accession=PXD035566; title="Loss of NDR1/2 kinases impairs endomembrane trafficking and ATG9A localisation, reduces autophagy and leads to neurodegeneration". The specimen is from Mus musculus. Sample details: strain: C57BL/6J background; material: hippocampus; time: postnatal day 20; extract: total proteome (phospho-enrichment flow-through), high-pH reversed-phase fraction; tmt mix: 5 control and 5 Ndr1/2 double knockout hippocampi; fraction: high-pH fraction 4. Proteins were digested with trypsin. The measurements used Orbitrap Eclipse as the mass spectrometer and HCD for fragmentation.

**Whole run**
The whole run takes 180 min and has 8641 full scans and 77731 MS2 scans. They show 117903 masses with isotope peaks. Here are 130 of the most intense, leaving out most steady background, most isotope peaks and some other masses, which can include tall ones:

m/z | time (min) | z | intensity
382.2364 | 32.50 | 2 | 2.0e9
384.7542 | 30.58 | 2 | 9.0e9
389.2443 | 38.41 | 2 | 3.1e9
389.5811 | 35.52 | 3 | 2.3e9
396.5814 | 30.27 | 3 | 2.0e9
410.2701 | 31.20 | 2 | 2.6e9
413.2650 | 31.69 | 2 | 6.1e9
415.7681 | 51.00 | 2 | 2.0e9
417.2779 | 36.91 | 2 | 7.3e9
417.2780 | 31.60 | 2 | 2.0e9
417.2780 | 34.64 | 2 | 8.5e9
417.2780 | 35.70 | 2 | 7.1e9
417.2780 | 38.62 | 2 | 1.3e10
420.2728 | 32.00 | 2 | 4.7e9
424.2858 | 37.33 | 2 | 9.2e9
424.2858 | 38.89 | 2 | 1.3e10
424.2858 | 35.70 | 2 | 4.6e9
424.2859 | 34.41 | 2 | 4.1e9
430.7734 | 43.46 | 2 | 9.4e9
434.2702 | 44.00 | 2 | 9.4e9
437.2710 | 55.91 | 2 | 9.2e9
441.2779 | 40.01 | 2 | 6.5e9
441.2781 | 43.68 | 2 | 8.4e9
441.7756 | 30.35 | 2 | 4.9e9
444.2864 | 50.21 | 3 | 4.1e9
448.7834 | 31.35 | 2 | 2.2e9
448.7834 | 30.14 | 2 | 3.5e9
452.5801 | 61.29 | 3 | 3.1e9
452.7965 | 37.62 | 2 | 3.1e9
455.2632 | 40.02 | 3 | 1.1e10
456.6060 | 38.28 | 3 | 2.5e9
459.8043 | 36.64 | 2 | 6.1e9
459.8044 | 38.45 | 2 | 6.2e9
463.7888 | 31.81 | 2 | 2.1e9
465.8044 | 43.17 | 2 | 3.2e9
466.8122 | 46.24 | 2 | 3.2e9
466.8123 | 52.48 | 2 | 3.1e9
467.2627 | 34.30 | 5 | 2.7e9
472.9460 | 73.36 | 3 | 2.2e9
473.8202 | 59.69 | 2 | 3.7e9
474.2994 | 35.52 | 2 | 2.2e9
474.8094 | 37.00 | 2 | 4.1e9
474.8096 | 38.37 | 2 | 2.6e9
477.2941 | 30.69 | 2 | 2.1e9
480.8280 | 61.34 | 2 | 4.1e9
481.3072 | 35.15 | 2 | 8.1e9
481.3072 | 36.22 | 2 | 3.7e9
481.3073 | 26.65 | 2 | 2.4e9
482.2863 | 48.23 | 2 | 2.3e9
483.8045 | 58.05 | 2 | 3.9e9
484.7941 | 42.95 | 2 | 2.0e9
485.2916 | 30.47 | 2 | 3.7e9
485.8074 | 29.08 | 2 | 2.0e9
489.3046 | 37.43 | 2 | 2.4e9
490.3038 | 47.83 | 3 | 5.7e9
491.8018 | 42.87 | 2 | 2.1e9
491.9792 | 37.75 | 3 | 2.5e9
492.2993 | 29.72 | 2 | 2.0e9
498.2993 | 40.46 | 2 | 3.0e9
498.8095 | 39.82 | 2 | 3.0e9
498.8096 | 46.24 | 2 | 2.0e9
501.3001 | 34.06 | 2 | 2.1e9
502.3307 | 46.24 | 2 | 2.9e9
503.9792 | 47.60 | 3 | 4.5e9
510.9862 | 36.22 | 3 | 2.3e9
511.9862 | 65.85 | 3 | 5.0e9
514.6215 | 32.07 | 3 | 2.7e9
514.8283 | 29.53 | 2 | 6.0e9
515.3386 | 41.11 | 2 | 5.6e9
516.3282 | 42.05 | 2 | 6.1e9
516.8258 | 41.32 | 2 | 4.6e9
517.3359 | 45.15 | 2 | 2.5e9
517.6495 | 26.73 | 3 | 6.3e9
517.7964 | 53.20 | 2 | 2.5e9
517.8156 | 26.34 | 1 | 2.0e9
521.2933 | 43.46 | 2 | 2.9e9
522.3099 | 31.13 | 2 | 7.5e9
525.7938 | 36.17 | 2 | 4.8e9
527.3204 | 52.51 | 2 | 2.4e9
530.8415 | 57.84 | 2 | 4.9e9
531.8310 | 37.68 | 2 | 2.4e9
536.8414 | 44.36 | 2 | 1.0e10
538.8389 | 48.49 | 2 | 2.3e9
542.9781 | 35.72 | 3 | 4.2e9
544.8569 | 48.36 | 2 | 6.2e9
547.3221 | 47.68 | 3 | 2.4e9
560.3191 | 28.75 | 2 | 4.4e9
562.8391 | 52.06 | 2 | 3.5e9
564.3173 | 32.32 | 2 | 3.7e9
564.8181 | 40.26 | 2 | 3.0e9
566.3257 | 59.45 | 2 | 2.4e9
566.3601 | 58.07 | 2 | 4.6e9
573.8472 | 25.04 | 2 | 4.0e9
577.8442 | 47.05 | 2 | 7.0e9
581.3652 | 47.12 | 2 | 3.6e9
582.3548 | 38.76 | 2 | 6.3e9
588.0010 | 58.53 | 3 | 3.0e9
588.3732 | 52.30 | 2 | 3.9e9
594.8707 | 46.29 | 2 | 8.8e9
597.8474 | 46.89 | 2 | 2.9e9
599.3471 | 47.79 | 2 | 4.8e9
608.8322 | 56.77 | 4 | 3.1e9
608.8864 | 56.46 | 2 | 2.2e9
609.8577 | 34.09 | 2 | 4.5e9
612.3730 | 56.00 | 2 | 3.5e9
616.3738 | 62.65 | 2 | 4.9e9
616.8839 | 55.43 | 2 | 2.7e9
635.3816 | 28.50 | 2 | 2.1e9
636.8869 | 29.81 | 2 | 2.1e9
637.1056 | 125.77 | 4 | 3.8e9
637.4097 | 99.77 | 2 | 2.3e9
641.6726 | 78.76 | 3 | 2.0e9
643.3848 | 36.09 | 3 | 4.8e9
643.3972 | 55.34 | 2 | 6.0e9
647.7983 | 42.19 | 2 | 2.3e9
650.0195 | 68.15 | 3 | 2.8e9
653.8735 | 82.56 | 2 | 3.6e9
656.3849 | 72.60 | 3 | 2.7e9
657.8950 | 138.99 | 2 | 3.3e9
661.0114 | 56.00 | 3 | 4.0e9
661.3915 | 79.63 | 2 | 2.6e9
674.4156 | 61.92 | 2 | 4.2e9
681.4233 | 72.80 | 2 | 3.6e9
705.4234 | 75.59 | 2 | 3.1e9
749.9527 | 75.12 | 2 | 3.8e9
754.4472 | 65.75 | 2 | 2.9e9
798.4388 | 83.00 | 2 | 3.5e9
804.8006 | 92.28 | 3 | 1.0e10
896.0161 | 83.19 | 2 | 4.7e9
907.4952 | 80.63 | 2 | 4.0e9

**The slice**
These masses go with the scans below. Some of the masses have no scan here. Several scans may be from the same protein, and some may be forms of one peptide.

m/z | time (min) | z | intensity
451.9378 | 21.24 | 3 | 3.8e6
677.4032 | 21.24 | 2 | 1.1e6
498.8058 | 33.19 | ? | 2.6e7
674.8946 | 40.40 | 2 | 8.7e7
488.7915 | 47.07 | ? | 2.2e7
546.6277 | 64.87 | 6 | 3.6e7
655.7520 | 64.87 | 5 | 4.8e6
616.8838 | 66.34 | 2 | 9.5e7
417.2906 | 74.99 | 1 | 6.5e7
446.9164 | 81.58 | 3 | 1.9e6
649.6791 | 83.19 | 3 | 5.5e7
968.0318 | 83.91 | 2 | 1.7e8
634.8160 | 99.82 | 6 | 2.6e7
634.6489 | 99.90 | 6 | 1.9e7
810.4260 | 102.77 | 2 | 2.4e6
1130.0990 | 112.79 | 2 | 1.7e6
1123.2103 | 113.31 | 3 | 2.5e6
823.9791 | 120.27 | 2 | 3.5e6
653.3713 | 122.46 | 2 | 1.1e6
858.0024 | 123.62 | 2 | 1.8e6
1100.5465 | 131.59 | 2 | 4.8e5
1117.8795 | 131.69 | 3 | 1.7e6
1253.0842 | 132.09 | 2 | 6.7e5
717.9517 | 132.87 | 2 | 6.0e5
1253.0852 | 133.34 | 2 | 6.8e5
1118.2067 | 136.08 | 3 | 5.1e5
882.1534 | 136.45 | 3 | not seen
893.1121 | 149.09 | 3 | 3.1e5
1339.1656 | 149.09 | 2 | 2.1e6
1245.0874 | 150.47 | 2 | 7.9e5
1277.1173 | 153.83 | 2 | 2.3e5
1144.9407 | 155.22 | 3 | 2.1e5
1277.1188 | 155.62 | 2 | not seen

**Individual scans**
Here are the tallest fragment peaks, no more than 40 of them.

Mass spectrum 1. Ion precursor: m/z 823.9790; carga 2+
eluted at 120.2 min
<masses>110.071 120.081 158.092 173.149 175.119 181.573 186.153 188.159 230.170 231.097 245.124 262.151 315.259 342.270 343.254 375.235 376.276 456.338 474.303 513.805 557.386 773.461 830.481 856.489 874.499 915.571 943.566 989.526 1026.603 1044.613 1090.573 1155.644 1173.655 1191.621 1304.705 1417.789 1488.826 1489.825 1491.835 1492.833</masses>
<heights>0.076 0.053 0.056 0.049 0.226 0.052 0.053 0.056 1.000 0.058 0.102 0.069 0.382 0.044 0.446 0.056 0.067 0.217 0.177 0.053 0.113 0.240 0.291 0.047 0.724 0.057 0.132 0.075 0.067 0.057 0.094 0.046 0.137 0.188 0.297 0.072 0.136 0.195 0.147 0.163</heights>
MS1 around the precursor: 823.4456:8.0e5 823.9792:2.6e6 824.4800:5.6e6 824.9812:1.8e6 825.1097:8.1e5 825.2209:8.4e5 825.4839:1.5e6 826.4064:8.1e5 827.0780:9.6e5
Rank 1: (tmt)-ILTTDGLTEVISR 99%
Protein: Small ribosomal subunit protein bS21m (Mrps21, P58059)
Peak assignments: y1-NH3 at 158.092 | y1 at 175.119 | intact tag at 230.170 | internal TE at 231.097 | y2-NH3 at 245.124 | y2 at 262.151 | a1 at 315.259 | b1 at 343.254 | y3 at 375.235 | b2 at 456.338 | y4 at 474.303 | b3 at 557.386 | b5 at 773.461 | b6 at 830.481 | y8-H2O at 856.489 | y8 at 874.499 | a7 at 915.571 | b7 at 943.566 | y9 at 989.526 | b8-H2O at 1026.603 | b8 at 1044.613 | y10 at 1090.573 | b9-H2O at 1155.644 | b9 at 1173.655 | y11 at 1191.621 | y12 at 1304.705

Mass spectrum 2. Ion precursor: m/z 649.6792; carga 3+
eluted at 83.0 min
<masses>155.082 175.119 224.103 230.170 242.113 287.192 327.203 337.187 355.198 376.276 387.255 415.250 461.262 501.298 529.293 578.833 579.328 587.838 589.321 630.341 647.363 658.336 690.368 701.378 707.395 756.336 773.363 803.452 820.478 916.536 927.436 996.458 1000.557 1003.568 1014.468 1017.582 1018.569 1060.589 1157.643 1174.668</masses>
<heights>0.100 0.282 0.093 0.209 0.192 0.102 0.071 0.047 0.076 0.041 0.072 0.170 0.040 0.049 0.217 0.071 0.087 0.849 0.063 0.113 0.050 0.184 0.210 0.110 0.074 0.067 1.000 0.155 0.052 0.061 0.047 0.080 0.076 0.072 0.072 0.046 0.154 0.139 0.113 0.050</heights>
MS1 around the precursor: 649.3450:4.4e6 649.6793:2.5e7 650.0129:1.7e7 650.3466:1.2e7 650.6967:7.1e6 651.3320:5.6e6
Rank 1: (tmt)-GQNEDPGSLLTQFRR 99%
Protein: Amino acid transporter heavy chain SLC3A2 (Slc3a2, P10852)
Peak assignments: internal PG at 155.082 | y1 at 175.119 | internal PGS-H2O at 224.103 | intact tag at 230.170 | internal PGS at 242.113 | b1 at 287.192 | internal PGSL at 355.198 | a2 at 387.255 | b2 at 415.250 | y3-NH3 at 461.262 | a3 at 501.298 | b3 at 529.293 | y10-H2O 2+ at 578.833 | y10-NH3 2+ at 579.328 | y10 2+ at 587.838 | y4-NH3 at 589.321 | a4 at 630.341 | b4 at 658.336 | y5-NH3 at 690.368 | y5 at 707.395 | b5-NH3 at 756.336 | b5 at 773.363 | y6-NH3 at 803.452 | y6 at 820.478 | y7-NH3 at 916.536 | b7 at 927.436 | b8-H2O at 996.458 | y8-NH3 at 1003.568 | b8 at 1014.468 | y9-NH3 at 1060.589 | y10-NH3 at 1157.643 | y10 at 1174.668

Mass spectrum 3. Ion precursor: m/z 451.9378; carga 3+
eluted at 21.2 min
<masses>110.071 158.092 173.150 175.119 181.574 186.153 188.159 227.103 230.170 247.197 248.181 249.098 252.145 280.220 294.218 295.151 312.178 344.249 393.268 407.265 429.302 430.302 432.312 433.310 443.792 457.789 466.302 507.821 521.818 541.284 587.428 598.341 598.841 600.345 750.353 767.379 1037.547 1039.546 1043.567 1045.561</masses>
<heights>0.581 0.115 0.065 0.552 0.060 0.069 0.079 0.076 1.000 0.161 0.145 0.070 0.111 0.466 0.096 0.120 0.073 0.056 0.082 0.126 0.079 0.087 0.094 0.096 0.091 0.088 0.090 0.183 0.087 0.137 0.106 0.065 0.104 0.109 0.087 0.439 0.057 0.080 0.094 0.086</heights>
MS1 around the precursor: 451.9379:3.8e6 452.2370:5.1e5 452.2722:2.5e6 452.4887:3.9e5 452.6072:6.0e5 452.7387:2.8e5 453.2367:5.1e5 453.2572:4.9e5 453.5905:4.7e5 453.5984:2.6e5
Rank 1: (tmt)-K(tmt)PETQHR 99%
Protein: SRSF protein kinase 1 (Srpk1, O70551)
Peak assignments: immonium H at 110.071 | y1-NH3 at 158.092 | y1 at 175.119 | internal PE at 227.103 | intact tag at 230.170 | b1 2+ at 294.218 | y2-NH3 at 295.151 | y2 at 312.178 | b3 2+ at 407.265 | b4 2+ at 457.789 | b5 2+ at 521.818 | y4 at 541.284 | b1 at 587.428 | y6-NH3 at 750.353 | y6 at 767.379

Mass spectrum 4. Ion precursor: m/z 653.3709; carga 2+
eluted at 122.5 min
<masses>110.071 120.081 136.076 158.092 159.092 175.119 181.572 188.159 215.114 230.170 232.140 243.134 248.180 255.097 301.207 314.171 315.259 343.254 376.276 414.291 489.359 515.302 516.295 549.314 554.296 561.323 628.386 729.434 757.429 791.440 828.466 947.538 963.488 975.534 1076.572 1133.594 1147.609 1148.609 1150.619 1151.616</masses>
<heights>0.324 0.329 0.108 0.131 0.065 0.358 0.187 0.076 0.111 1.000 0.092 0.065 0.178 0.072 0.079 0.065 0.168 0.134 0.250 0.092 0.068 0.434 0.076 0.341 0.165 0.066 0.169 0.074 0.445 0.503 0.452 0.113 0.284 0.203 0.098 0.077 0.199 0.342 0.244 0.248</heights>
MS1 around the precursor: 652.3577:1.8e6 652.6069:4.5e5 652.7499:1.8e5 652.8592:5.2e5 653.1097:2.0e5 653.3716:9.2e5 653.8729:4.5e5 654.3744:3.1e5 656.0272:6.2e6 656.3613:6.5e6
Rank 1: (tmt)-IGDLQ(deam)AFVGR 99%
Protein: Amino acid transporter heavy chain SLC3A2 (Slc3a2, P10852)
Peak assignments: immonium F at 120.081 | y1-NH3 at 158.092 | y1 at 175.119 | y2-NH3 at 215.114 | intact tag at 230.170 | y2 at 232.140 | internal LQ(deam) at 243.134 | internal LQ(deam)A at 314.171 | a1 at 315.259 | b1 at 343.254 | b3 at 515.302 | y5 at 549.314 | b4 at 628.386 | a5 at 729.434 | b5 at 757.429 | y7 at 791.440 | b6 at 828.466 | a7 at 947.538 | y9 at 963.488 | b7 at 975.534

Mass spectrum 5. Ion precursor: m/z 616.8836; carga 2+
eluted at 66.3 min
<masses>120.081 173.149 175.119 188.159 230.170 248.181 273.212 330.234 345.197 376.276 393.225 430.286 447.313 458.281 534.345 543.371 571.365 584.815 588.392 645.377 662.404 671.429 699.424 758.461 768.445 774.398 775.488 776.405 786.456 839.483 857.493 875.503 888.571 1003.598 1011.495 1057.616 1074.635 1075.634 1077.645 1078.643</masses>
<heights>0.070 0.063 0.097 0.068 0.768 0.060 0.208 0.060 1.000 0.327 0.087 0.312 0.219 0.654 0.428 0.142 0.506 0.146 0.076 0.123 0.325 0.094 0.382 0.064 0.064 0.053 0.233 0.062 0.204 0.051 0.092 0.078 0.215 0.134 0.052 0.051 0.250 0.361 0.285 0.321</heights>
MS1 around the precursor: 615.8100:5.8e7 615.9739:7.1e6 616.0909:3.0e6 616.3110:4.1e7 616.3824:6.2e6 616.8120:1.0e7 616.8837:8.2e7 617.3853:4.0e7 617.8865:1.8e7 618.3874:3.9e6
Rank 1: (tmt)-DLLQSAK(tmt) 99%
Protein: Amino acid transporter heavy chain SLC3A2 (Slc3a2, P10852)
Peak assignments: intact tag at 230.170 | b1 at 345.197 | y1 at 376.276 | a2 at 430.286 | y2 at 447.313 | b2 at 458.281 | y3 at 534.345 | a3 at 543.371 | b3 at 571.365 | y4-NH3 at 645.377 | y4 at 662.404 | a4 at 671.429 | b4 at 699.424 | y5-NH3 at 758.461 | b5-H2O at 768.445 | y5 at 775.488 | b5 at 786.456 | b6-H2O at 839.483 | b6 at 857.493 | y6 at 888.571

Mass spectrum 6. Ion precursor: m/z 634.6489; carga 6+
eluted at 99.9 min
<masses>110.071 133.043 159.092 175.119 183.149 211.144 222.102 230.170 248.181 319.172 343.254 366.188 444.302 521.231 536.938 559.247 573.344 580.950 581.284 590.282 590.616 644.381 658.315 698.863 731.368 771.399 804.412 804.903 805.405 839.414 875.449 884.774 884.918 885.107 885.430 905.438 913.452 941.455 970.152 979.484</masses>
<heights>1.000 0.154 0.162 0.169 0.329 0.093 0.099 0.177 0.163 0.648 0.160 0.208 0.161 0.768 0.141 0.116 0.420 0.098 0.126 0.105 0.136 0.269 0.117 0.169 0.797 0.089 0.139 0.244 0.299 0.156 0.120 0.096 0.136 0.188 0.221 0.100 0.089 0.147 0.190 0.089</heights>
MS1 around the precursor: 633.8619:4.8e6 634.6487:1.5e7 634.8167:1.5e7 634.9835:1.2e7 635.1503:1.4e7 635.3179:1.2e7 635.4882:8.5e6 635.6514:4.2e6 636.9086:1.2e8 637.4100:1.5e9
Rank 1: (tmt)-LTEAC(cam)AHLRDPDC(cam)LLVATDRDPWHPLSDGSR 99%
Protein: Chronophin (Pdxp, P60487)
Peak assignments: immonium H at 110.071 | immonium C(cam) at 133.043 | immonium W at 159.092 | y1 at 175.119 | internal PL-CO at 183.149 | internal PL at 211.144 | intact tag at 230.170 | y3 at 319.172 | b1 at 343.254 | y7 2+ at 366.188 | b2 at 444.302 | y5 at 521.231 | b12 3+ at 536.938 | b3 at 573.344 | b13 3+ at 590.282 | b13 3+ isotope at 590.616 | b4 at 644.381 | b10 2+ at 698.863 | y7 at 731.368 | b5 at 804.412 | b12 2+ at 804.903 | b12 2+ isotope at 805.405 | b6 at 875.449 | b21 3+ at 884.774 | b13 2+ at 884.918 | b21 3+ isotope at 885.107 | b14 2+ at 941.455

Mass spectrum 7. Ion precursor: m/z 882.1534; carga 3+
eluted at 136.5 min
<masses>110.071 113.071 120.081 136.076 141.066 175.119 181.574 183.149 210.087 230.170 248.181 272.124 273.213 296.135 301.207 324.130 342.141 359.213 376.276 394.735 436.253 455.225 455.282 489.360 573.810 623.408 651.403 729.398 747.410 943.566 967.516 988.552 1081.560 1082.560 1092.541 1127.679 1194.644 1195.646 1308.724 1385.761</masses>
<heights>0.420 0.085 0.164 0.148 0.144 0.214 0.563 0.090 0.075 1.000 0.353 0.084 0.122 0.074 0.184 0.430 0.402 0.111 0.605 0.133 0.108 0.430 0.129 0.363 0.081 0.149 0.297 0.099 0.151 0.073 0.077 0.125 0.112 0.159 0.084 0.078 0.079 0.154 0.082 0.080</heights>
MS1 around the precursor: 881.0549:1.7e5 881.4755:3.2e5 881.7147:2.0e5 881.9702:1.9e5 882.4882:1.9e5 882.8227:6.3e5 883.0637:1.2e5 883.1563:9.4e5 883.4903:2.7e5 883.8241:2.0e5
Rank 1: (tmt)-APGPVHTQEIEENLLSLEVAIR 90%
Protein: Rho guanine nucleotide exchange factor 1 (Arhgef1, Q61210)
Peak assignments: immonium H at 110.071 | y1 at 175.119 | intact tag at 230.170 | a1 at 273.213 | b1 at 301.207 | b6 2+ at 394.735 | b7-H2O 2+ at 436.253 | b3 at 455.282 | b9 2+ at 573.810 | a5 at 623.408 | b5 at 651.403 | y10 at 1127.679 | y12 at 1385.761

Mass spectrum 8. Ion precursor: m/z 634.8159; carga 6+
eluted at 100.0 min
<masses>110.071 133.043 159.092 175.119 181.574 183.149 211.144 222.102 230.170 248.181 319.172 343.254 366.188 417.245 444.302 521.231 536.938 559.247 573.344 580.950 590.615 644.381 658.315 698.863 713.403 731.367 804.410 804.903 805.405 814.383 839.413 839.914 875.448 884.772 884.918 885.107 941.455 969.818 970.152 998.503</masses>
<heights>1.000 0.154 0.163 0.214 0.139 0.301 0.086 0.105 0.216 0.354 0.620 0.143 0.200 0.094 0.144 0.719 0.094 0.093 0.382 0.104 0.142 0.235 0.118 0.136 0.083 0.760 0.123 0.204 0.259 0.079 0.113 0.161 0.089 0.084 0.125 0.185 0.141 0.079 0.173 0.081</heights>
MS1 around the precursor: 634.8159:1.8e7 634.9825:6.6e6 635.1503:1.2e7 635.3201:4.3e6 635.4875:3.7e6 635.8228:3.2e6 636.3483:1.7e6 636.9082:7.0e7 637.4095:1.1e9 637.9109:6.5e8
Rank 1: (tmt)-LTEAC(cam)AHLRDPDC(cam)LLVATDRDPWHPLSDGSR at M+1 99%
Protein: Chronophin (Pdxp, P60487)
Peak assignments: immonium H at 110.071 | immonium C(cam) at 133.043 | immonium W at 159.092 | y1 at 175.119 | internal PL-CO at 183.149 | internal PL at 211.144 | intact tag at 230.170 | y3 at 319.172 | b1 at 343.254 | y7 2+ at 366.188 | b2 at 444.302 | y5 at 521.231 | b12 3+ at 536.938 | b3 at 573.344 | b4 at 644.381 | b10 2+ at 698.863 | y7 at 731.367 | b5 at 804.410 | b12 2+ at 804.903 | b12 2+ isotope at 805.405 | b6 at 875.448 | b21 3+ at 884.772 | b13 2+ at 884.918 | b21 3+ isotope at 885.107 | b14 2+ at 941.455

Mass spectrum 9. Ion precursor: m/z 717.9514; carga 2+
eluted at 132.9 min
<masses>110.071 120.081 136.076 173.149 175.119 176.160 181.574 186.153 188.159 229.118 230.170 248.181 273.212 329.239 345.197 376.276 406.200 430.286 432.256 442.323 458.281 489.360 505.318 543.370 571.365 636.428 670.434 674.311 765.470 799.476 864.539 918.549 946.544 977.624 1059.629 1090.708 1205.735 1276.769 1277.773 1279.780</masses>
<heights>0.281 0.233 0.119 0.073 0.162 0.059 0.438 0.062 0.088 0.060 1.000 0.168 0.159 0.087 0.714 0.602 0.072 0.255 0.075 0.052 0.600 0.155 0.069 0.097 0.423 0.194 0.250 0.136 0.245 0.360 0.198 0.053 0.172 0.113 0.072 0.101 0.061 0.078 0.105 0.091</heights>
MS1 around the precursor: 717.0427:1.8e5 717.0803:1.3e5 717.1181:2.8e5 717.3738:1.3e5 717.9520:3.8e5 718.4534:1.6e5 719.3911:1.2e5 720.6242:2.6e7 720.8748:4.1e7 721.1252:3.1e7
Rank 1: (tmt)-DIIVEFIK(tmt) 99%
Protein: Pre-mRNA-splicing factor 38A (Prpf38a, Q4FK66)
Peak assignments: immonium F at 120.081 | internal VE at 229.118 | intact tag at 230.170 | b1 at 345.197 | y1 at 376.276 | a2 at 430.286 | b2 at 458.281 | y2 at 489.360 | a3 at 543.370 | b3 at 571.365 | y3 at 636.428 | b4 at 670.434 | y4 at 765.470 | b5 at 799.476 | y5 at 864.539 | a6 at 918.549 | b6 at 946.544 | y6 at 977.624 | b7 at 1059.629 | y7 at 1090.708

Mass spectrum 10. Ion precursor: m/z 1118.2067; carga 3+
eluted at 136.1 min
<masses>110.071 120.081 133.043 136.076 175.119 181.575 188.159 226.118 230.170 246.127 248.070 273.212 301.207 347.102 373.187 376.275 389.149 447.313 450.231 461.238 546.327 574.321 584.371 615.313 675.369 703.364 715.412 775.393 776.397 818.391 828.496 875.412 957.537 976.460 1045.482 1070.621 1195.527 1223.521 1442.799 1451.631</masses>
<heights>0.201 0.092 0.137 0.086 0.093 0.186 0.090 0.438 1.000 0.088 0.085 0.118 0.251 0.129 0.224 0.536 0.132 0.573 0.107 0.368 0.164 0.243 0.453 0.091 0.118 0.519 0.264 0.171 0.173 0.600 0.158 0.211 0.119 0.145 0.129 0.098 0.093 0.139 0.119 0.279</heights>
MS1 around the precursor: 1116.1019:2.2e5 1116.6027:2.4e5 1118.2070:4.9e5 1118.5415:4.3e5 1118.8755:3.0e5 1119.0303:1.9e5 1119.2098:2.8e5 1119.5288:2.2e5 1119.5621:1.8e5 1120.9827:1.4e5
Rank 1: (tmt)-AC(cam)IEN(deam)GTSC(cam)IDIC(cam)GEPQFLELMHAK(tmt) 99%
Protein: Saccharopine dehydrogenase-like oxidoreductase (Sccpdh, Q8R127)
Peak assignments: immonium H at 110.071 | immonium F at 120.081 | immonium C(cam) at 133.043 | internal PQ at 226.118 | intact tag at 230.170 | internal SC(cam) at 248.070 | a1 at 273.212 | b1 at 301.207 | internal C(cam)GE at 347.102 | internal PQF at 373.187 | y1 at 376.275 | internal C(cam)ID at 389.149 | y2 at 447.313 | b2 at 461.238 | a3 at 546.327 | b3 at 574.321 | y3 at 584.371 | internal PQFLE at 615.313 | a4 at 675.369 | b4 at 703.364 | y4 at 715.412 | b5 at 818.391 | y5 at 828.496 | b6 at 875.412 | y6 at 957.537 | b7 at 976.460 | b8-H2O at 1045.482 | y7 at 1070.621 | a9 at 1195.527 | b9 at 1223.521 | y10 at 1442.799 | b11 at 1451.631

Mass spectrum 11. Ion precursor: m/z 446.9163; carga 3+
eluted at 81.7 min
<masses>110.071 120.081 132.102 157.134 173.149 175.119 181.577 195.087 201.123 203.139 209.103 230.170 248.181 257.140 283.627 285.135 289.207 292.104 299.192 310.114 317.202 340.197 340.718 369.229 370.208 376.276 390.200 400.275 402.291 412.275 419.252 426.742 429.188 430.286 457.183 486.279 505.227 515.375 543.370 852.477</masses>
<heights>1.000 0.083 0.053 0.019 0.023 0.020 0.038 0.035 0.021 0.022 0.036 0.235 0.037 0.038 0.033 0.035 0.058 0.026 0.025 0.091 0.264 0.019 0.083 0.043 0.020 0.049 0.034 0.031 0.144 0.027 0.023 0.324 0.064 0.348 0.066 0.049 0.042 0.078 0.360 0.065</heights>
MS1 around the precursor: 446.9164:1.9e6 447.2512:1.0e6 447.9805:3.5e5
Rank 1: (tmt)-SLLHGDFHAL 99%
Protein: Amino acid transporter heavy chain SLC3A2 (Slc3a2, P10852)
Peak assignments: immonium H at 110.071 | immonium F at 120.081 | y1 at 132.102 | internal HG at 195.087 | y2 at 203.139 | internal HA at 209.103 | intact tag at 230.170 | internal FH-CO at 257.140 | internal FH at 285.135 | a1 at 289.207 | internal HGD at 310.114 | b1 at 317.202 | y3 at 340.197 | b4 2+ at 340.718 | b5 2+ at 369.229 | a2 at 402.291 | b2-H2O at 412.275 | b6 2+ at 426.742 | b2 at 430.286 | internal HGDF at 457.183 | a3 at 515.375 | b3 at 543.370 | b6 at 852.477

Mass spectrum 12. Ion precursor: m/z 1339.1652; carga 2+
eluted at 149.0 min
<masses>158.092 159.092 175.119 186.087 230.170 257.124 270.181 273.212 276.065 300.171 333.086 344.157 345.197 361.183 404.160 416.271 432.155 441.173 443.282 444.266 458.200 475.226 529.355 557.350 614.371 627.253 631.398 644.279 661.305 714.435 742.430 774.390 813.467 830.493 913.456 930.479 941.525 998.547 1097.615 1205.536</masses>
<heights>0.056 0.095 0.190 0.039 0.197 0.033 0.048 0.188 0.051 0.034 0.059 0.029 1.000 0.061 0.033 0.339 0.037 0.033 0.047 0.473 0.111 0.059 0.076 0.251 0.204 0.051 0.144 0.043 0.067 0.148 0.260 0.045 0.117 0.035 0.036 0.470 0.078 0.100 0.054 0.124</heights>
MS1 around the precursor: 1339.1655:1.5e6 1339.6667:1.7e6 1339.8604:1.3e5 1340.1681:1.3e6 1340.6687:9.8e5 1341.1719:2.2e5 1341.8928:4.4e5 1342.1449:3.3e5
Rank 1: (tmt)-DVLGQAQGVLFDC(cam)DGVLWNGER 99%
Protein: Chronophin (Pdxp, P60487)
Peak assignments: y1-NH3 at 158.092 | immonium W at 159.092 | y1 at 175.119 | internal GQ at 186.087 | intact tag at 230.170 | internal GQA at 257.124 | internal VLG at 270.181 | internal DC(cam) at 276.065 | internal LW at 300.171 | internal C(cam)DG at 333.086 | y3-NH3 at 344.157 | b1 at 345.197 | y3 at 361.183 | a2 at 416.271 | internal C(cam)DGV at 432.155 | b2 at 444.266 | y4-NH3 at 458.200 | y4 at 475.226 | a3 at 529.355 | b3 at 557.350 | b4 at 614.371 | y5-NH3 at 644.279 | y5 at 661.305 | a5 at 714.435 | b5 at 742.430 | y6 at 774.390 | b6 at 813.467 | y8-NH3 at 913.456 | y8 at 930.479 | b7 at 941.525 | b8 at 998.547 | b9 at 1097.615 | y10 at 1205.536

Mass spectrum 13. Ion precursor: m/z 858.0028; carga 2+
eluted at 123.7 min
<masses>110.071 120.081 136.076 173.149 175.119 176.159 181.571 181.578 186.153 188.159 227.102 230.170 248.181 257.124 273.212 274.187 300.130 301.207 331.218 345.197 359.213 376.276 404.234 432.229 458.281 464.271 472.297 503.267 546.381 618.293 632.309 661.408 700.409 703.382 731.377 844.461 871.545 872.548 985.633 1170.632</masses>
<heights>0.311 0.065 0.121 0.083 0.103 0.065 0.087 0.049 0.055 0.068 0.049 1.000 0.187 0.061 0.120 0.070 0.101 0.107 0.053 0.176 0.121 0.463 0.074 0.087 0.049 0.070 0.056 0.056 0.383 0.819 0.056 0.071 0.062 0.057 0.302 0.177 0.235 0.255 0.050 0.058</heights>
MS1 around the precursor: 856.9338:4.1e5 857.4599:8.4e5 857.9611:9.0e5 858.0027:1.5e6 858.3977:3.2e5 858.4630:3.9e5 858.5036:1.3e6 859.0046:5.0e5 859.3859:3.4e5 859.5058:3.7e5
Rank 1: (tmt)-DSADLLPLDGLK(tmt) 99%
Protein: Nuclear receptor-interacting protein 3 (Nrip3, Q9JJR9)
Peak assignments: intact tag at 230.170 | b1 at 345.197 | y1 at 376.276 | a2 at 404.234 | b2 at 432.229 | b3 at 503.267 | y3 at 546.381 | b4 at 618.293 | y4 at 661.408 | a5 at 703.382 | b5 at 731.377 | b6 at 844.461 | y6 at 871.545 | y6 isotope at 872.548

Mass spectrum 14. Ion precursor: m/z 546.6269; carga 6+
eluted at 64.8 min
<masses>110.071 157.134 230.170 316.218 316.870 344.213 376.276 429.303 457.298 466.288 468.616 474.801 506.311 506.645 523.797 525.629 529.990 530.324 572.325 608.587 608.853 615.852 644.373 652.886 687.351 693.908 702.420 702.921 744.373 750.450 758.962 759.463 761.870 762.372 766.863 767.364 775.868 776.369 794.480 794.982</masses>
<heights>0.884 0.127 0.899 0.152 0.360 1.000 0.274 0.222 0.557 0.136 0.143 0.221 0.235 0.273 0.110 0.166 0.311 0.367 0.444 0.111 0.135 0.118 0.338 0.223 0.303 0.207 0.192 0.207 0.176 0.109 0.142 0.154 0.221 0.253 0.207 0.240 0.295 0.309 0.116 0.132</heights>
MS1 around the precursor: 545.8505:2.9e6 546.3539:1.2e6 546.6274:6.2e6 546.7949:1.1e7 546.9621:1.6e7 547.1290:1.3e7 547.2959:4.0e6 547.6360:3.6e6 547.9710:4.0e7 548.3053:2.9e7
Rank 1: (tmt)-NIDDGTSDRPYSHALVAGIDRYPRK(tmt) 99%
Protein: Large ribosomal subunit protein eL27 (Rpl27, P61358)
Peak assignments: immonium H at 110.071 | intact tag at 230.170 | a1 at 316.218 | y5 3+ at 316.870 | b1 at 344.213 | y1 at 376.276 | a2 at 429.303 | b2 at 457.298 | y5-NH3 2+ at 466.288 | y10 3+ at 468.616 | y5 2+ at 474.801 | y11 3+ at 506.311 | y11 3+ isotope at 506.645 | y6-NH3 2+ at 523.797 | y12 3+ at 529.990 | y12 3+ isotope at 530.324 | b3 at 572.325 | y8-NH3 2+ at 608.853 | y9-NH3 2+ at 644.373 | y9 2+ at 652.886 | b4 at 687.351 | y10-NH3 2+ at 693.908 | y10 2+ at 702.420 | y10 2+ isotope at 702.921 | b5 at 744.373 | y11-NH3 2+ at 750.450 | y11 2+ at 758.962 | y11 2+ isotope at 759.463 | b12-H2O 2+ at 766.863 | b12-H2O 2+ isotope at 767.364 | b12 2+ at 775.868 | b12 2+ isotope at 776.369 | y12 2+ at 794.480 | y12 2+ isotope at 794.982

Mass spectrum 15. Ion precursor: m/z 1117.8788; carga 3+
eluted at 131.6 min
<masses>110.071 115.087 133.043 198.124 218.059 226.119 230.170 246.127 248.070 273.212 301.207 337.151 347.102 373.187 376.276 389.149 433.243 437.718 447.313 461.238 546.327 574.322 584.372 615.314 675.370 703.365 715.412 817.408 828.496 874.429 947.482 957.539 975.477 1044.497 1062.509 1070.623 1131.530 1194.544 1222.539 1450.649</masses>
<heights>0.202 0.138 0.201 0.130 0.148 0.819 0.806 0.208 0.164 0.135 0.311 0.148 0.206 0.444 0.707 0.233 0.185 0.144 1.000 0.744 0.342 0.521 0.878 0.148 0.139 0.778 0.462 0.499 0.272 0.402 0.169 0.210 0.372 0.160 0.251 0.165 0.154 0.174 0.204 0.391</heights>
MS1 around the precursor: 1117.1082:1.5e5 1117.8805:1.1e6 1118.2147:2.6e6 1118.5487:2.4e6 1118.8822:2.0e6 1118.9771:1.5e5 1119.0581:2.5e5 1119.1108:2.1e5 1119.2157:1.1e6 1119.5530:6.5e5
Relative to scan 10, the neutral mass is about 0.98 Da lighter. Recurring here: scan 10's b4, y1, y2, y3, y4, y5, y6 and y7. Moved by the same mass: scan 10's b5 to 817.408, b6 to 874.429, b7 to 975.477, b9 to 1222.539, b11 to 1450.649.
Rank 1: (tmt)-AC(cam)IENGTSC(cam)IDIC(cam)GEPQFLELMHAK(tmt) 99%
Protein: Saccharopine dehydrogenase-like oxidoreductase (Sccpdh, Q8R127)
Peak assignments: immonium H at 110.071 | immonium C(cam) at 133.043 | internal PQ-CO at 198.124 | internal C(cam)G at 218.059 | internal PQ at 226.119 | intact tag at 230.170 | internal SC(cam) at 248.070 | a1 at 273.212 | b1 at 301.207 | internal C(cam)GE at 347.102 | internal PQF at 373.187 | y1 at 376.276 | internal C(cam)ID at 389.149 | a2 at 433.243 | y2 at 447.313 | b2 at 461.238 | a3 at 546.327 | b3 at 574.322 | y3 at 584.372 | internal PQFLE at 615.314 | a4 at 675.370 | b4 at 703.365 | y4 at 715.412 | b5 at 817.408 | y5 at 828.496 | b6 at 874.429 | a7 at 947.482 | y6 at 957.539 | b7 at 975.477 | b8-H2O at 1044.497 | b8 at 1062.509 | y7 at 1070.623 | a9 at 1194.544 | b9 at 1222.539 | b11 at 1450.649

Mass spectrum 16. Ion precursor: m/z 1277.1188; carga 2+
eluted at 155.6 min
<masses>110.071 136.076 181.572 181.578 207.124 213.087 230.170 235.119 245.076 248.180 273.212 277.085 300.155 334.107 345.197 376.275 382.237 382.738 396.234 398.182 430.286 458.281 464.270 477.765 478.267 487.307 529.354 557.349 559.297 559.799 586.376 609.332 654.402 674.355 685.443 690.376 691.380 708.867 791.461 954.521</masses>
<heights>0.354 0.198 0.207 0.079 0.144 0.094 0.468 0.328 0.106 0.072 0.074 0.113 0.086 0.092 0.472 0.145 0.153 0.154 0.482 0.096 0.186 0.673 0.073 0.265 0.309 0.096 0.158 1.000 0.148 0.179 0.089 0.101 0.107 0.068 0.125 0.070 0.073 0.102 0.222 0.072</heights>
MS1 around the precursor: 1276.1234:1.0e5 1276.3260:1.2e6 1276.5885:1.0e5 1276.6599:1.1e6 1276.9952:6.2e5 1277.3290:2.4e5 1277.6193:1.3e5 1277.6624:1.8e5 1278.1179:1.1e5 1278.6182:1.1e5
Rank 1: (tmt)-DLVPHYYVESIADLM(ox)EGLED 90%
Protein: Chronophin (Pdxp, P60487)
Peak assignments: immonium H at 110.071 | immonium Y at 136.076 | internal PH-CO at 207.124 | intact tag at 230.170 | internal PH at 235.119 | y2-H2O at 245.076 | internal M(ox)E at 277.085 | internal IAD at 300.155 | internal M(ox)EG at 334.107 | b1 at 345.197 | internal PHY at 398.182 | a2 at 430.286 | b2 at 458.281 | a3 at 529.354 | b3 at 557.349 | b4 at 654.402 | b5 at 791.461 | b6 at 954.521

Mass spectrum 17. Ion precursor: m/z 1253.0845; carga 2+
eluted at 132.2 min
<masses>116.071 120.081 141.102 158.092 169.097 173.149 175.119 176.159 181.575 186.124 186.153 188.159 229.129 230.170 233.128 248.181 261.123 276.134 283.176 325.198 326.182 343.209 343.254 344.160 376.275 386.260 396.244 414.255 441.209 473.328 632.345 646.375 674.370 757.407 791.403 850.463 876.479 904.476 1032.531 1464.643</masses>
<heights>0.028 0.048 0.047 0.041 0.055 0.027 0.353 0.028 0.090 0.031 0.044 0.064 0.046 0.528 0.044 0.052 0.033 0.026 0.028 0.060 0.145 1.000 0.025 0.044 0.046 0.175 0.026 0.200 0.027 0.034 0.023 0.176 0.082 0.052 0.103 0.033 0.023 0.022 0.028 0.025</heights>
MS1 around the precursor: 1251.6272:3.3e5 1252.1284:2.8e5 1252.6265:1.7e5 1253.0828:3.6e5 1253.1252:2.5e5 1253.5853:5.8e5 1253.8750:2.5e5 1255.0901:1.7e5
Rank 1: (tmt)-PSPYM(ox)FQC(cam)ITEDFSVDPAR 85%; something else 15%
Protein: Chronophin (Pdxp, P60487)
Peak assignments: immonium F at 120.081 | internal PA-CO at 141.102 | y1-NH3 at 158.092 | internal PA at 169.097 | y1 at 175.119 | y2-NH3 at 229.129 | intact tag at 230.170 | internal PY-CO at 233.128 | internal PY at 261.123 | internal FQ at 276.134 | y3-H2O at 325.198 | y3-NH3 at 326.182 | y3 at 343.209 | a2 at 386.260 | b2-H2O at 396.244 | b2 at 414.255 | y4-NH3 at 441.209 | a4 at 646.375 | b4 at 674.370 | b5-CH4SO at 757.407 | y7 at 791.403 | b6-CH4SO at 904.476 | b7-CH4SO at 1032.531

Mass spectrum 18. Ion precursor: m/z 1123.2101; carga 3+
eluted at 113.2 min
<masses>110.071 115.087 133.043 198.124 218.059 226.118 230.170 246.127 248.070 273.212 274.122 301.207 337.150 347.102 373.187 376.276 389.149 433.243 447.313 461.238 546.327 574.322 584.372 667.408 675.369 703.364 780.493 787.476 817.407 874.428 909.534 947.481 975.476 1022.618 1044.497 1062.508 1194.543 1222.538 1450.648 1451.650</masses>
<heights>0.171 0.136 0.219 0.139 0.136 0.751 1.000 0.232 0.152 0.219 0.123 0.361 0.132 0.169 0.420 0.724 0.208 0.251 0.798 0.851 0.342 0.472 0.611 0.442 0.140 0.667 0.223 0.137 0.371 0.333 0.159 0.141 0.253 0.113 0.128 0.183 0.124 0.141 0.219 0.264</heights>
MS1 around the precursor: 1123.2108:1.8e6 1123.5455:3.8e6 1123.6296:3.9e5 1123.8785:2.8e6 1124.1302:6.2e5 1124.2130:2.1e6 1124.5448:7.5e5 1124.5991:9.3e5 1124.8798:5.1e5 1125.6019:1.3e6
Relative to scan 15, this peptide measures about 15.99 Da heavier. Recurring here: scan 15's b6, b7, b8, b9, b11, y1, y2 and y3.
Rank 1: (tmt)-AC(cam)IENGTSC(cam)IDIC(cam)GEPQFLELM(ox)HAK(tmt) 99%
Protein: Saccharopine dehydrogenase-like oxidoreductase (Sccpdh, Q8R127)
Peak assignments: immonium H at 110.071 | immonium C(cam) at 133.043 | internal PQ-CO at 198.124 | internal C(cam)G at 218.059 | internal PQ at 226.118 | intact tag at 230.170 | internal C(cam)I-CO at 246.127 | internal SC(cam) at 248.070 | a1 at 273.212 | internal C(cam)I at 274.122 | b1 at 301.207 | internal C(cam)GE at 347.102 | internal PQF at 373.187 | y1 at 376.276 | internal C(cam)ID at 389.149 | a2 at 433.243 | y2 at 447.313 | b2 at 461.238 | a3 at 546.327 | b3 at 574.322 | y3 at 584.372 | y4-CH4SO at 667.408 | a4 at 675.369 | b4 at 703.364 | y5-CH4SO at 780.493 | b5 at 817.407 | b6 at 874.428 | y6-CH4SO at 909.534 | a7 at 947.481 | b7 at 975.476 | y7-CH4SO at 1022.618 | b8-H2O at 1044.497 | b8 at 1062.508 | a9 at 1194.543 | b9 at 1222.538 | b11 at 1450.648 | b11 isotope at 1451.650

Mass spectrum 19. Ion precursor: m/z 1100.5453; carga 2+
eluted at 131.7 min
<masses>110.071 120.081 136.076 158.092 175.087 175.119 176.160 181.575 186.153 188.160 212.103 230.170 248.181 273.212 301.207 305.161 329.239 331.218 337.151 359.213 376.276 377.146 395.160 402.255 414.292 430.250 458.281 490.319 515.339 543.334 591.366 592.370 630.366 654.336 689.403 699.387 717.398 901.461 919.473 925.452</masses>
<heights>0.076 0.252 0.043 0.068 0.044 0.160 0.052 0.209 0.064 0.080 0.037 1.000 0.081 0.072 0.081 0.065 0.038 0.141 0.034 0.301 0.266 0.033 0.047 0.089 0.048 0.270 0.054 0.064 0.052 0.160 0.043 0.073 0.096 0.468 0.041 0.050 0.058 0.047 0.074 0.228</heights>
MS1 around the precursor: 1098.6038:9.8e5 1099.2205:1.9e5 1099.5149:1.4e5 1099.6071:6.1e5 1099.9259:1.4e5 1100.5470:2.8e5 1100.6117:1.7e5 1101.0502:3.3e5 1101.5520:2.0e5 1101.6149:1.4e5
Rank 1: (tmt)-EALSSW(ox)LQDGVDGFQFR 90%
Protein: Amino acid transporter heavy chain SLC3A2 (Slc3a2, P10852)
Peak assignments: immonium F at 120.081 | y1-NH3 at 158.092 | y1 at 175.119 | intact tag at 230.170 | y2-NH3 at 305.161 | a1 at 331.218 | b1 at 359.213 | internal SSW(ox) at 377.146 | a2 at 402.255 | b2 at 430.250 | a3 at 515.339 | b3 at 543.334 | b4 at 630.366 | y5 at 654.336 | a5 at 689.403 | b5-H2O at 699.387 | b5 at 717.398 | b6-H2O at 901.461 | b6 at 919.473 | y8 at 925.452

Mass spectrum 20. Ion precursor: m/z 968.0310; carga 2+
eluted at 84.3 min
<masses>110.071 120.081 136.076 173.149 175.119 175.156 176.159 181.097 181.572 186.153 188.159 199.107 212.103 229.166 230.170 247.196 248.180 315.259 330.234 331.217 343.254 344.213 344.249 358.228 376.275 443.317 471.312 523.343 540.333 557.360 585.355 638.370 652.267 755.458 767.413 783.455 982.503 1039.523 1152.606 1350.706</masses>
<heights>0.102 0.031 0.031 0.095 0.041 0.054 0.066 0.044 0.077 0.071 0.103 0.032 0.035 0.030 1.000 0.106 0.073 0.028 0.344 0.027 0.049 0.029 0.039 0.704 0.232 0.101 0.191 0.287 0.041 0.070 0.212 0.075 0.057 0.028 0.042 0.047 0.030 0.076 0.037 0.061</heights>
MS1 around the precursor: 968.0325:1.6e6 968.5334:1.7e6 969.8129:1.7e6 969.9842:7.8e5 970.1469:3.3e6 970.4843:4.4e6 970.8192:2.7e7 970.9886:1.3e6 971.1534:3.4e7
Rank 1: (tmt)-QINPTLGSQEDFK(tmt) 99%
Protein: Amino acid transporter heavy chain SLC3A2 (Slc3a2, P10852)
Peak assignments: immonium F at 120.081 | internal PT-H2O at 181.097 | internal PT at 199.107 | internal NP at 212.103 | intact tag at 230.170 | a1 at 330.234 | b1 at 358.228 | y1 at 376.275 | a2 at 443.317 | b2 at 471.312 | y2 at 523.343 | a3 at 557.360 | b3 at 585.355 | y3 at 638.370 | a5 at 755.458 | y4 at 767.413 | b5 at 783.455 | y6 at 982.503 | y7 at 1039.523 | y8 at 1152.606 | y10 at 1350.706

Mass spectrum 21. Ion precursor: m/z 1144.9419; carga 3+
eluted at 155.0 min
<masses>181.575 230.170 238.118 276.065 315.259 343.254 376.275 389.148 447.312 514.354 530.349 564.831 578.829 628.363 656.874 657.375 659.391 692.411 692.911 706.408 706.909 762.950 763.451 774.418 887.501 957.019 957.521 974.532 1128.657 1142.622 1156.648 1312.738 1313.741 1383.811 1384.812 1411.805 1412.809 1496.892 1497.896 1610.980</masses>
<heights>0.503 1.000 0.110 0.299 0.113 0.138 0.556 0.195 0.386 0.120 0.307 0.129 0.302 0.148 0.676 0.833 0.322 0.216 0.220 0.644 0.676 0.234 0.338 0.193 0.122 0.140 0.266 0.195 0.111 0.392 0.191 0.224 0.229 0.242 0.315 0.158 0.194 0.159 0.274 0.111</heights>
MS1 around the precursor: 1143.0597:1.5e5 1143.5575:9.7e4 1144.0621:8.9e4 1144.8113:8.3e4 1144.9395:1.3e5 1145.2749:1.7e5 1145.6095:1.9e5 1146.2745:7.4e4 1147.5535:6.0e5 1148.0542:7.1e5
Rank 1: (tmt)-LGRPSLSSEVGVIIC(cam)DISNPASLDEM(ox)AK(tmt) 90%
Protein: Saccharopine dehydrogenase-like oxidoreductase (Sccpdh, Q8R127)
Peak assignments: intact tag at 230.170 | a1 at 315.259 | b1 at 343.254 | y1 at 376.275 | internal IC(cam)D at 389.148 | y2 at 447.312 | y3-CH4SO at 530.349 | b9 2+ at 578.829 | b10 2+ at 628.363 | b11 2+ at 656.874 | b11 2+ isotope at 657.375 | y4-CH4SO at 659.391 | b12 2+ at 706.408 | b12 2+ isotope at 706.909 | b13 2+ at 762.950 | b13 2+ isotope at 763.451 | y5-CH4SO at 774.418 | y6-CH4SO at 887.501 | b16 2+ at 957.019 | b16 2+ isotope at 957.521 | y7-CH4SO at 974.532 | a9 at 1128.657 | y9-CH4SO at 1142.622 | b9 at 1156.648 | b11 at 1312.738 | b11 isotope at 1313.741 | a12 at 1383.811 | a12 isotope at 1384.812 | b12 at 1411.805 | b12 isotope at 1412.809

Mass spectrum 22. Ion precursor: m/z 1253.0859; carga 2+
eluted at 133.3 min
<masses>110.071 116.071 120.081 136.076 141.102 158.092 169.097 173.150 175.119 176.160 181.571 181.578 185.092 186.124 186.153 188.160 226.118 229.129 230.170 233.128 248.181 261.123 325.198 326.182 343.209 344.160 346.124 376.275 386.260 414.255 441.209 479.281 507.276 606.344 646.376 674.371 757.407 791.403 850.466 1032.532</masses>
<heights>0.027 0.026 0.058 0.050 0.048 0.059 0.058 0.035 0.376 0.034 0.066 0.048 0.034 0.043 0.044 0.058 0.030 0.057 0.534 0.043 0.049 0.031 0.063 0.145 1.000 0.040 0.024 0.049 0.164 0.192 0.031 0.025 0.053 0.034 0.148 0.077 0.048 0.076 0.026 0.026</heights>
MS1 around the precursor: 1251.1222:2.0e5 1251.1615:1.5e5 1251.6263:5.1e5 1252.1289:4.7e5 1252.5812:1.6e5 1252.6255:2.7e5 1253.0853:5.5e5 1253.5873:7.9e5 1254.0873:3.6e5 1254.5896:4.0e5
Same precursor as scan 17. Recurring here: that scan's b2, b4, y1, y3 and y7.
Rank 1: (tmt)-PSPYM(ox)FQC(cam)ITEDFSVDPAR 75%; something else 25%
Protein: Chronophin (Pdxp, P60487), if the peptide is right
Peak assignments: immonium F at 120.081 | immonium Y at 136.076 | internal PA-CO at 141.102 | y1-NH3 at 158.092 | internal PA at 169.097 | y1 at 175.119 | internal SP at 185.092 | y2-NH3 at 229.129 | intact tag at 230.170 | internal PY-CO at 233.128 | internal PY at 261.123 | y3-H2O at 325.198 | y3-NH3 at 326.182 | y3 at 343.209 | internal TED at 346.124 | a2 at 386.260 | b2 at 414.255 | y4-NH3 at 441.209 | a4 at 646.376 | b4 at 674.371 | b5-CH4SO at 757.407 | y7 at 791.403 | b7-CH4SO at 1032.532

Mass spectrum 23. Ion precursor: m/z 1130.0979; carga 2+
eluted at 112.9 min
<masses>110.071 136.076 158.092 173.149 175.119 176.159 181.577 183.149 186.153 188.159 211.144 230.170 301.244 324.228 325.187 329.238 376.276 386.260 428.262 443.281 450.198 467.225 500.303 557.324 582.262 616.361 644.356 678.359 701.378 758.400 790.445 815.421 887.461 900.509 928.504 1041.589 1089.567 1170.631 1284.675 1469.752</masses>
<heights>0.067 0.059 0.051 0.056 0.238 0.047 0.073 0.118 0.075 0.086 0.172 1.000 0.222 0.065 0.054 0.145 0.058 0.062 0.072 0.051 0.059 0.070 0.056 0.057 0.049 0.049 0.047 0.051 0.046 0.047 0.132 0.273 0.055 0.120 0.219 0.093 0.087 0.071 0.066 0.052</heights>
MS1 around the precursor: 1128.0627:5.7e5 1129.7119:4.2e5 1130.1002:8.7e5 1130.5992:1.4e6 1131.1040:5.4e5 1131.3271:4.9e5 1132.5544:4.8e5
Rank 1: (tmt)-VGGGGSGGGLLENANPLIYER 99%
Protein: Cytosolic iron-sulfur assembly component 2B (Ciao2b, Q9D187)
Peak assignments: immonium Y at 136.076 | y1-NH3 at 158.092 | y1 at 175.119 | internal PL-CO at 183.149 | internal PL at 211.144 | intact tag at 230.170 | a1 at 301.244 | internal PLI at 324.228 | internal NPL at 325.187 | b1 at 329.238 | b2 at 386.260 | b3 at 443.281 | y3-NH3 at 450.198 | y3 at 467.225 | b4 at 500.303 | b5 at 557.324 | a6 at 616.361 | b6 at 644.356 | b7 at 701.378 | b8 at 758.400 | y6 at 790.445 | b9 at 815.421 | y7-NH3 at 887.461 | a10 at 900.509 | b10 at 928.504 | b11 at 1041.589 | y9 at 1089.567 | b12 at 1170.631 | b13 at 1284.675 | b15 at 1469.752

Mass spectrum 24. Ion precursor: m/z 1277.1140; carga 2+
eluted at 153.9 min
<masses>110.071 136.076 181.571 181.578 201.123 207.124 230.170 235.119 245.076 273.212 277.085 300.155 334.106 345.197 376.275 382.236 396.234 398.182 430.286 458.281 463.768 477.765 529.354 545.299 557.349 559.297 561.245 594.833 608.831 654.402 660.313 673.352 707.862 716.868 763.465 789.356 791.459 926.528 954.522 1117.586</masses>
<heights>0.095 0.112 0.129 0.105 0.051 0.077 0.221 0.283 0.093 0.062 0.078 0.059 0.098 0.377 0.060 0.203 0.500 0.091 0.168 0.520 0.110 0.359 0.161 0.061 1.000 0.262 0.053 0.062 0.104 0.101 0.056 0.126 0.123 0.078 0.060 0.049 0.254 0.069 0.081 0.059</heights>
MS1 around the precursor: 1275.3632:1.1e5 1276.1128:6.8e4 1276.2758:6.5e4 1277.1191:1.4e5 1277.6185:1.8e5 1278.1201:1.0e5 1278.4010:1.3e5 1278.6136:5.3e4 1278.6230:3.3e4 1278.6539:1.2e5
Same precursor as scan 16, but 2 min earlier. Recurring here: that scan's b1, b2, b3, b4, b5 and b6.
Rank 1: (tmt)-DLVPHYYVESIADLM(ox)EGLED 90%
Protein: Chronophin (Pdxp, P60487)
Peak assignments: immonium H at 110.071 | immonium Y at 136.076 | internal SI at 201.123 | internal PH-CO at 207.124 | intact tag at 230.170 | internal PH at 235.119 | y2-H2O at 245.076 | internal M(ox)E at 277.085 | internal IAD at 300.155 | internal M(ox)EG at 334.106 | b1 at 345.197 | internal PHY at 398.182 | a2 at 430.286 | b2 at 458.281 | a3 at 529.354 | b3 at 557.349 | internal PHYY at 561.245 | b4 at 654.402 | internal PHYYV at 660.313 | b10-H2O 2+ at 707.862 | b10 2+ at 716.868 | a5 at 763.465 | internal PHYYVE at 789.356 | b5 at 791.459 | a6 at 926.528 | b6 at 954.522 | b7 at 1117.586

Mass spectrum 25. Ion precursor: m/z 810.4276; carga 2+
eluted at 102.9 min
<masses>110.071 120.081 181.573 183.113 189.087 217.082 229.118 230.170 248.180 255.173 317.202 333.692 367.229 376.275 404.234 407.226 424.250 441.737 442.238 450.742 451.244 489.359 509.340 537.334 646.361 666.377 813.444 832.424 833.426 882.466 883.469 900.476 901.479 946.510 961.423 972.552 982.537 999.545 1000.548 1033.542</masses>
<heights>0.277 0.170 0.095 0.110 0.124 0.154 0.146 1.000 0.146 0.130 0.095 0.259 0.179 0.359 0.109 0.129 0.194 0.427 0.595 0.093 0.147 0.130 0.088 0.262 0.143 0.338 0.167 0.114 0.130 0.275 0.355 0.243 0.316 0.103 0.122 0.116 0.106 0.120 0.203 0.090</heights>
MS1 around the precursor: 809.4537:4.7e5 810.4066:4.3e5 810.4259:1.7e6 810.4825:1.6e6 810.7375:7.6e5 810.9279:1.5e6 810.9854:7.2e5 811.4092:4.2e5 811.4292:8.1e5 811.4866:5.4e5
Rank 1: (tmt)-HGIEFSVISSSEV 85%; something else 15%
Protein: Saccharopine dehydrogenase-like oxidoreductase (Sccpdh, Q8R127)
Peak assignments: immonium H at 110.071 | immonium F at 120.081 | y2-H2O at 229.118 | intact tag at 230.170 | b1 at 367.229 | b2 at 424.250 | b6-H2O 2+ at 441.737 | b6 2+ at 450.742 | a3 at 509.340 | b3 at 537.334 | b4 at 666.377 | b5 at 813.444 | b6-H2O at 882.466 | b6 at 900.476 | b7 at 999.545

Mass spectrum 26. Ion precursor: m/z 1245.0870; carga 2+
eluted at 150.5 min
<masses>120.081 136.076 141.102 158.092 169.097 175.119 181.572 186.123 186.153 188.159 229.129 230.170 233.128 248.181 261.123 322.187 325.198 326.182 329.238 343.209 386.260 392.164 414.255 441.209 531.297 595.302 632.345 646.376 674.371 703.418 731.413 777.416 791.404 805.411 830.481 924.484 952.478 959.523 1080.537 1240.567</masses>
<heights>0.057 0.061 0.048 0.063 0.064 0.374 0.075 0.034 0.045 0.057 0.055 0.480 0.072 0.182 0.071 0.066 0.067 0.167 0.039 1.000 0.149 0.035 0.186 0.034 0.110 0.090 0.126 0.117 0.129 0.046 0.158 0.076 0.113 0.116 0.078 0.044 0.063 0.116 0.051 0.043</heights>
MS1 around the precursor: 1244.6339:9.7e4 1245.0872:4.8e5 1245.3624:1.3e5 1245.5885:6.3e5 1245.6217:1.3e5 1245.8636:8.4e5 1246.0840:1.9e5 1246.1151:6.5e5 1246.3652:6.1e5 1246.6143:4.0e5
Against scan 17, the neutral mass is about 15.99 Da lighter. Recurring here: scan 17's b2, b4, y1, y3 and y7.
Rank 1: (tmt)-PSPYMFQC(cam)ITEDFSVDPAR 99%
Protein: Chronophin (Pdxp, P60487)
Peak assignments: immonium F at 120.081 | immonium Y at 136.076 | internal PA-CO at 141.102 | y1-NH3 at 158.092 | internal PA at 169.097 | y1 at 175.119 | y2-NH3 at 229.129 | intact tag at 230.170 | internal PY-CO at 233.128 | internal PY at 261.123 | y3-H2O at 325.198 | y3-NH3 at 326.182 | y3 at 343.209 | a2 at 386.260 | internal PYM at 392.164 | b2 at 414.255 | y4-NH3 at 441.209 | a4 at 646.376 | b4 at 674.371 | a5 at 777.416 | y7 at 791.404 | b5 at 805.411 | a6 at 924.484 | b6 at 952.478 | b7 at 1080.537 | b8 at 1240.567

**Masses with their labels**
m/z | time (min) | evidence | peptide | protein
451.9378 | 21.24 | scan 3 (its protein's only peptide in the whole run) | (tmt)-K(tmt)PETQHR | Srpk1 (rests on one peptide)
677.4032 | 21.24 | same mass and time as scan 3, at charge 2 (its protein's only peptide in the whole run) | (tmt)-K(tmt)PETQHR | Srpk1 (rests on one peptide)
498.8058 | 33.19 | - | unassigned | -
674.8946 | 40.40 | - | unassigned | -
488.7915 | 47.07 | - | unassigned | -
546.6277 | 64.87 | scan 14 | (tmt)-NIDDGTSDRPYSHALVAGIDRYPRK(tmt) | Rpl27
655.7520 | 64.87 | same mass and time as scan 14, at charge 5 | (tmt)-NIDDGTSDRPYSHALVAGIDRYPRK(tmt) | Rpl27
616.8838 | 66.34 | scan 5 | (tmt)-DLLQSAK(tmt) | Slc3a2
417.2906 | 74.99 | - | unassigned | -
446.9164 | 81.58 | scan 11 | (tmt)-SLLHGDFHAL | Slc3a2
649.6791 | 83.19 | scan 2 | (tmt)-GQNEDPGSLLTQFRR | Slc3a2
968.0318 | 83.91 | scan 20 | (tmt)-QINPTLGSQEDFK(tmt) | Slc3a2
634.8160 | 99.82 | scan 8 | (tmt)-LTEAC(cam)AHLRDPDC(cam)LLVATDRDPWHPLSDGSR at M+1 | Pdxp
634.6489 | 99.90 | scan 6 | (tmt)-LTEAC(cam)AHLRDPDC(cam)LLVATDRDPWHPLSDGSR | Pdxp
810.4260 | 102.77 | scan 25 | (tmt)-HGIEFSVISSSEV | Sccpdh
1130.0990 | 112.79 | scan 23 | (tmt)-VGGGGSGGGLLENANPLIYER | Ciao2b
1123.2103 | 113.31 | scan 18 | (tmt)-AC(cam)IENGTSC(cam)IDIC(cam)GEPQFLELM(ox)HAK(tmt) | Sccpdh
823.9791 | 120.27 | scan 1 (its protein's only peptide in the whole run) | (tmt)-ILTTDGLTEVISR | Mrps21 (rests on one peptide)
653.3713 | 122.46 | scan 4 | (tmt)-IGDLQ(deam)AFVGR | Slc3a2
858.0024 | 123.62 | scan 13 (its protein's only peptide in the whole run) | (tmt)-DSADLLPLDGLK(tmt) | Nrip3 (rests on one peptide)
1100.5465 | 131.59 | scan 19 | (tmt)-EALSSW(ox)LQDGVDGFQFR | Slc3a2
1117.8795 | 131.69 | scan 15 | (tmt)-AC(cam)IENGTSC(cam)IDIC(cam)GEPQFLELMHAK(tmt) | Sccpdh
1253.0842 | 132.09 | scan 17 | (tmt)-PSPYM(ox)FQC(cam)ITEDFSVDPAR | Pdxp
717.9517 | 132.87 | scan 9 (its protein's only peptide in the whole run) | (tmt)-DIIVEFIK(tmt) | Prpf38a (rests on one peptide)
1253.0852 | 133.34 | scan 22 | (tmt)-PSPYM(ox)FQC(cam)ITEDFSVDPAR (uncertain) | Pdxp, if the peptide is right
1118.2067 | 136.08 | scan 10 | (tmt)-AC(cam)IEN(deam)GTSC(cam)IDIC(cam)GEPQFLELMHAK(tmt) | Sccpdh
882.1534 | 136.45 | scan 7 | (tmt)-APGPVHTQEIEENLLSLEVAIR | Arhgef1
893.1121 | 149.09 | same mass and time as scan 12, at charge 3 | (tmt)-DVLGQAQGVLFDC(cam)DGVLWNGER | Pdxp
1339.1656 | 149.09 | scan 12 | (tmt)-DVLGQAQGVLFDC(cam)DGVLWNGER | Pdxp
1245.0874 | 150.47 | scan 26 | (tmt)-PSPYMFQC(cam)ITEDFSVDPAR | Pdxp
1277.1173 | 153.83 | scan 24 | (tmt)-DLVPHYYVESIADLM(ox)EGLED | Pdxp
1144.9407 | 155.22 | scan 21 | (tmt)-LGRPSLSSEVGVIIC(cam)DISNPASLDEM(ox)AK(tmt) | Sccpdh
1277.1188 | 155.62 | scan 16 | (tmt)-DLVPHYYVESIADLM(ox)EGLED | Pdxp

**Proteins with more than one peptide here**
- Scans 2, 4, 5, 11, 19 and 20: 6 peptides of Amino acid transporter heavy chain SLC3A2 (Slc3a2, P10852). These scans cover residues 120-129, 172-191, 226-242, 404-418 and 428-437 of its 526 residues.
- Scans 6, 8, 12, 16, 17, 24 and 26: 4 peptides of Chronophin (Pdxp, P60487). These scans cover residues 14-35, 155-185, 210-228 and 273-292 of its 292 residues. Scan 22 may belong here too.
- Scans 10, 15, 18, 21 and 25: 3 peptides of Saccharopine dehydrogenase-like oxidoreductase (Sccpdh, Q8R127). These scans cover residues 63-90, 112-136 and 417-429 of its 429 residues.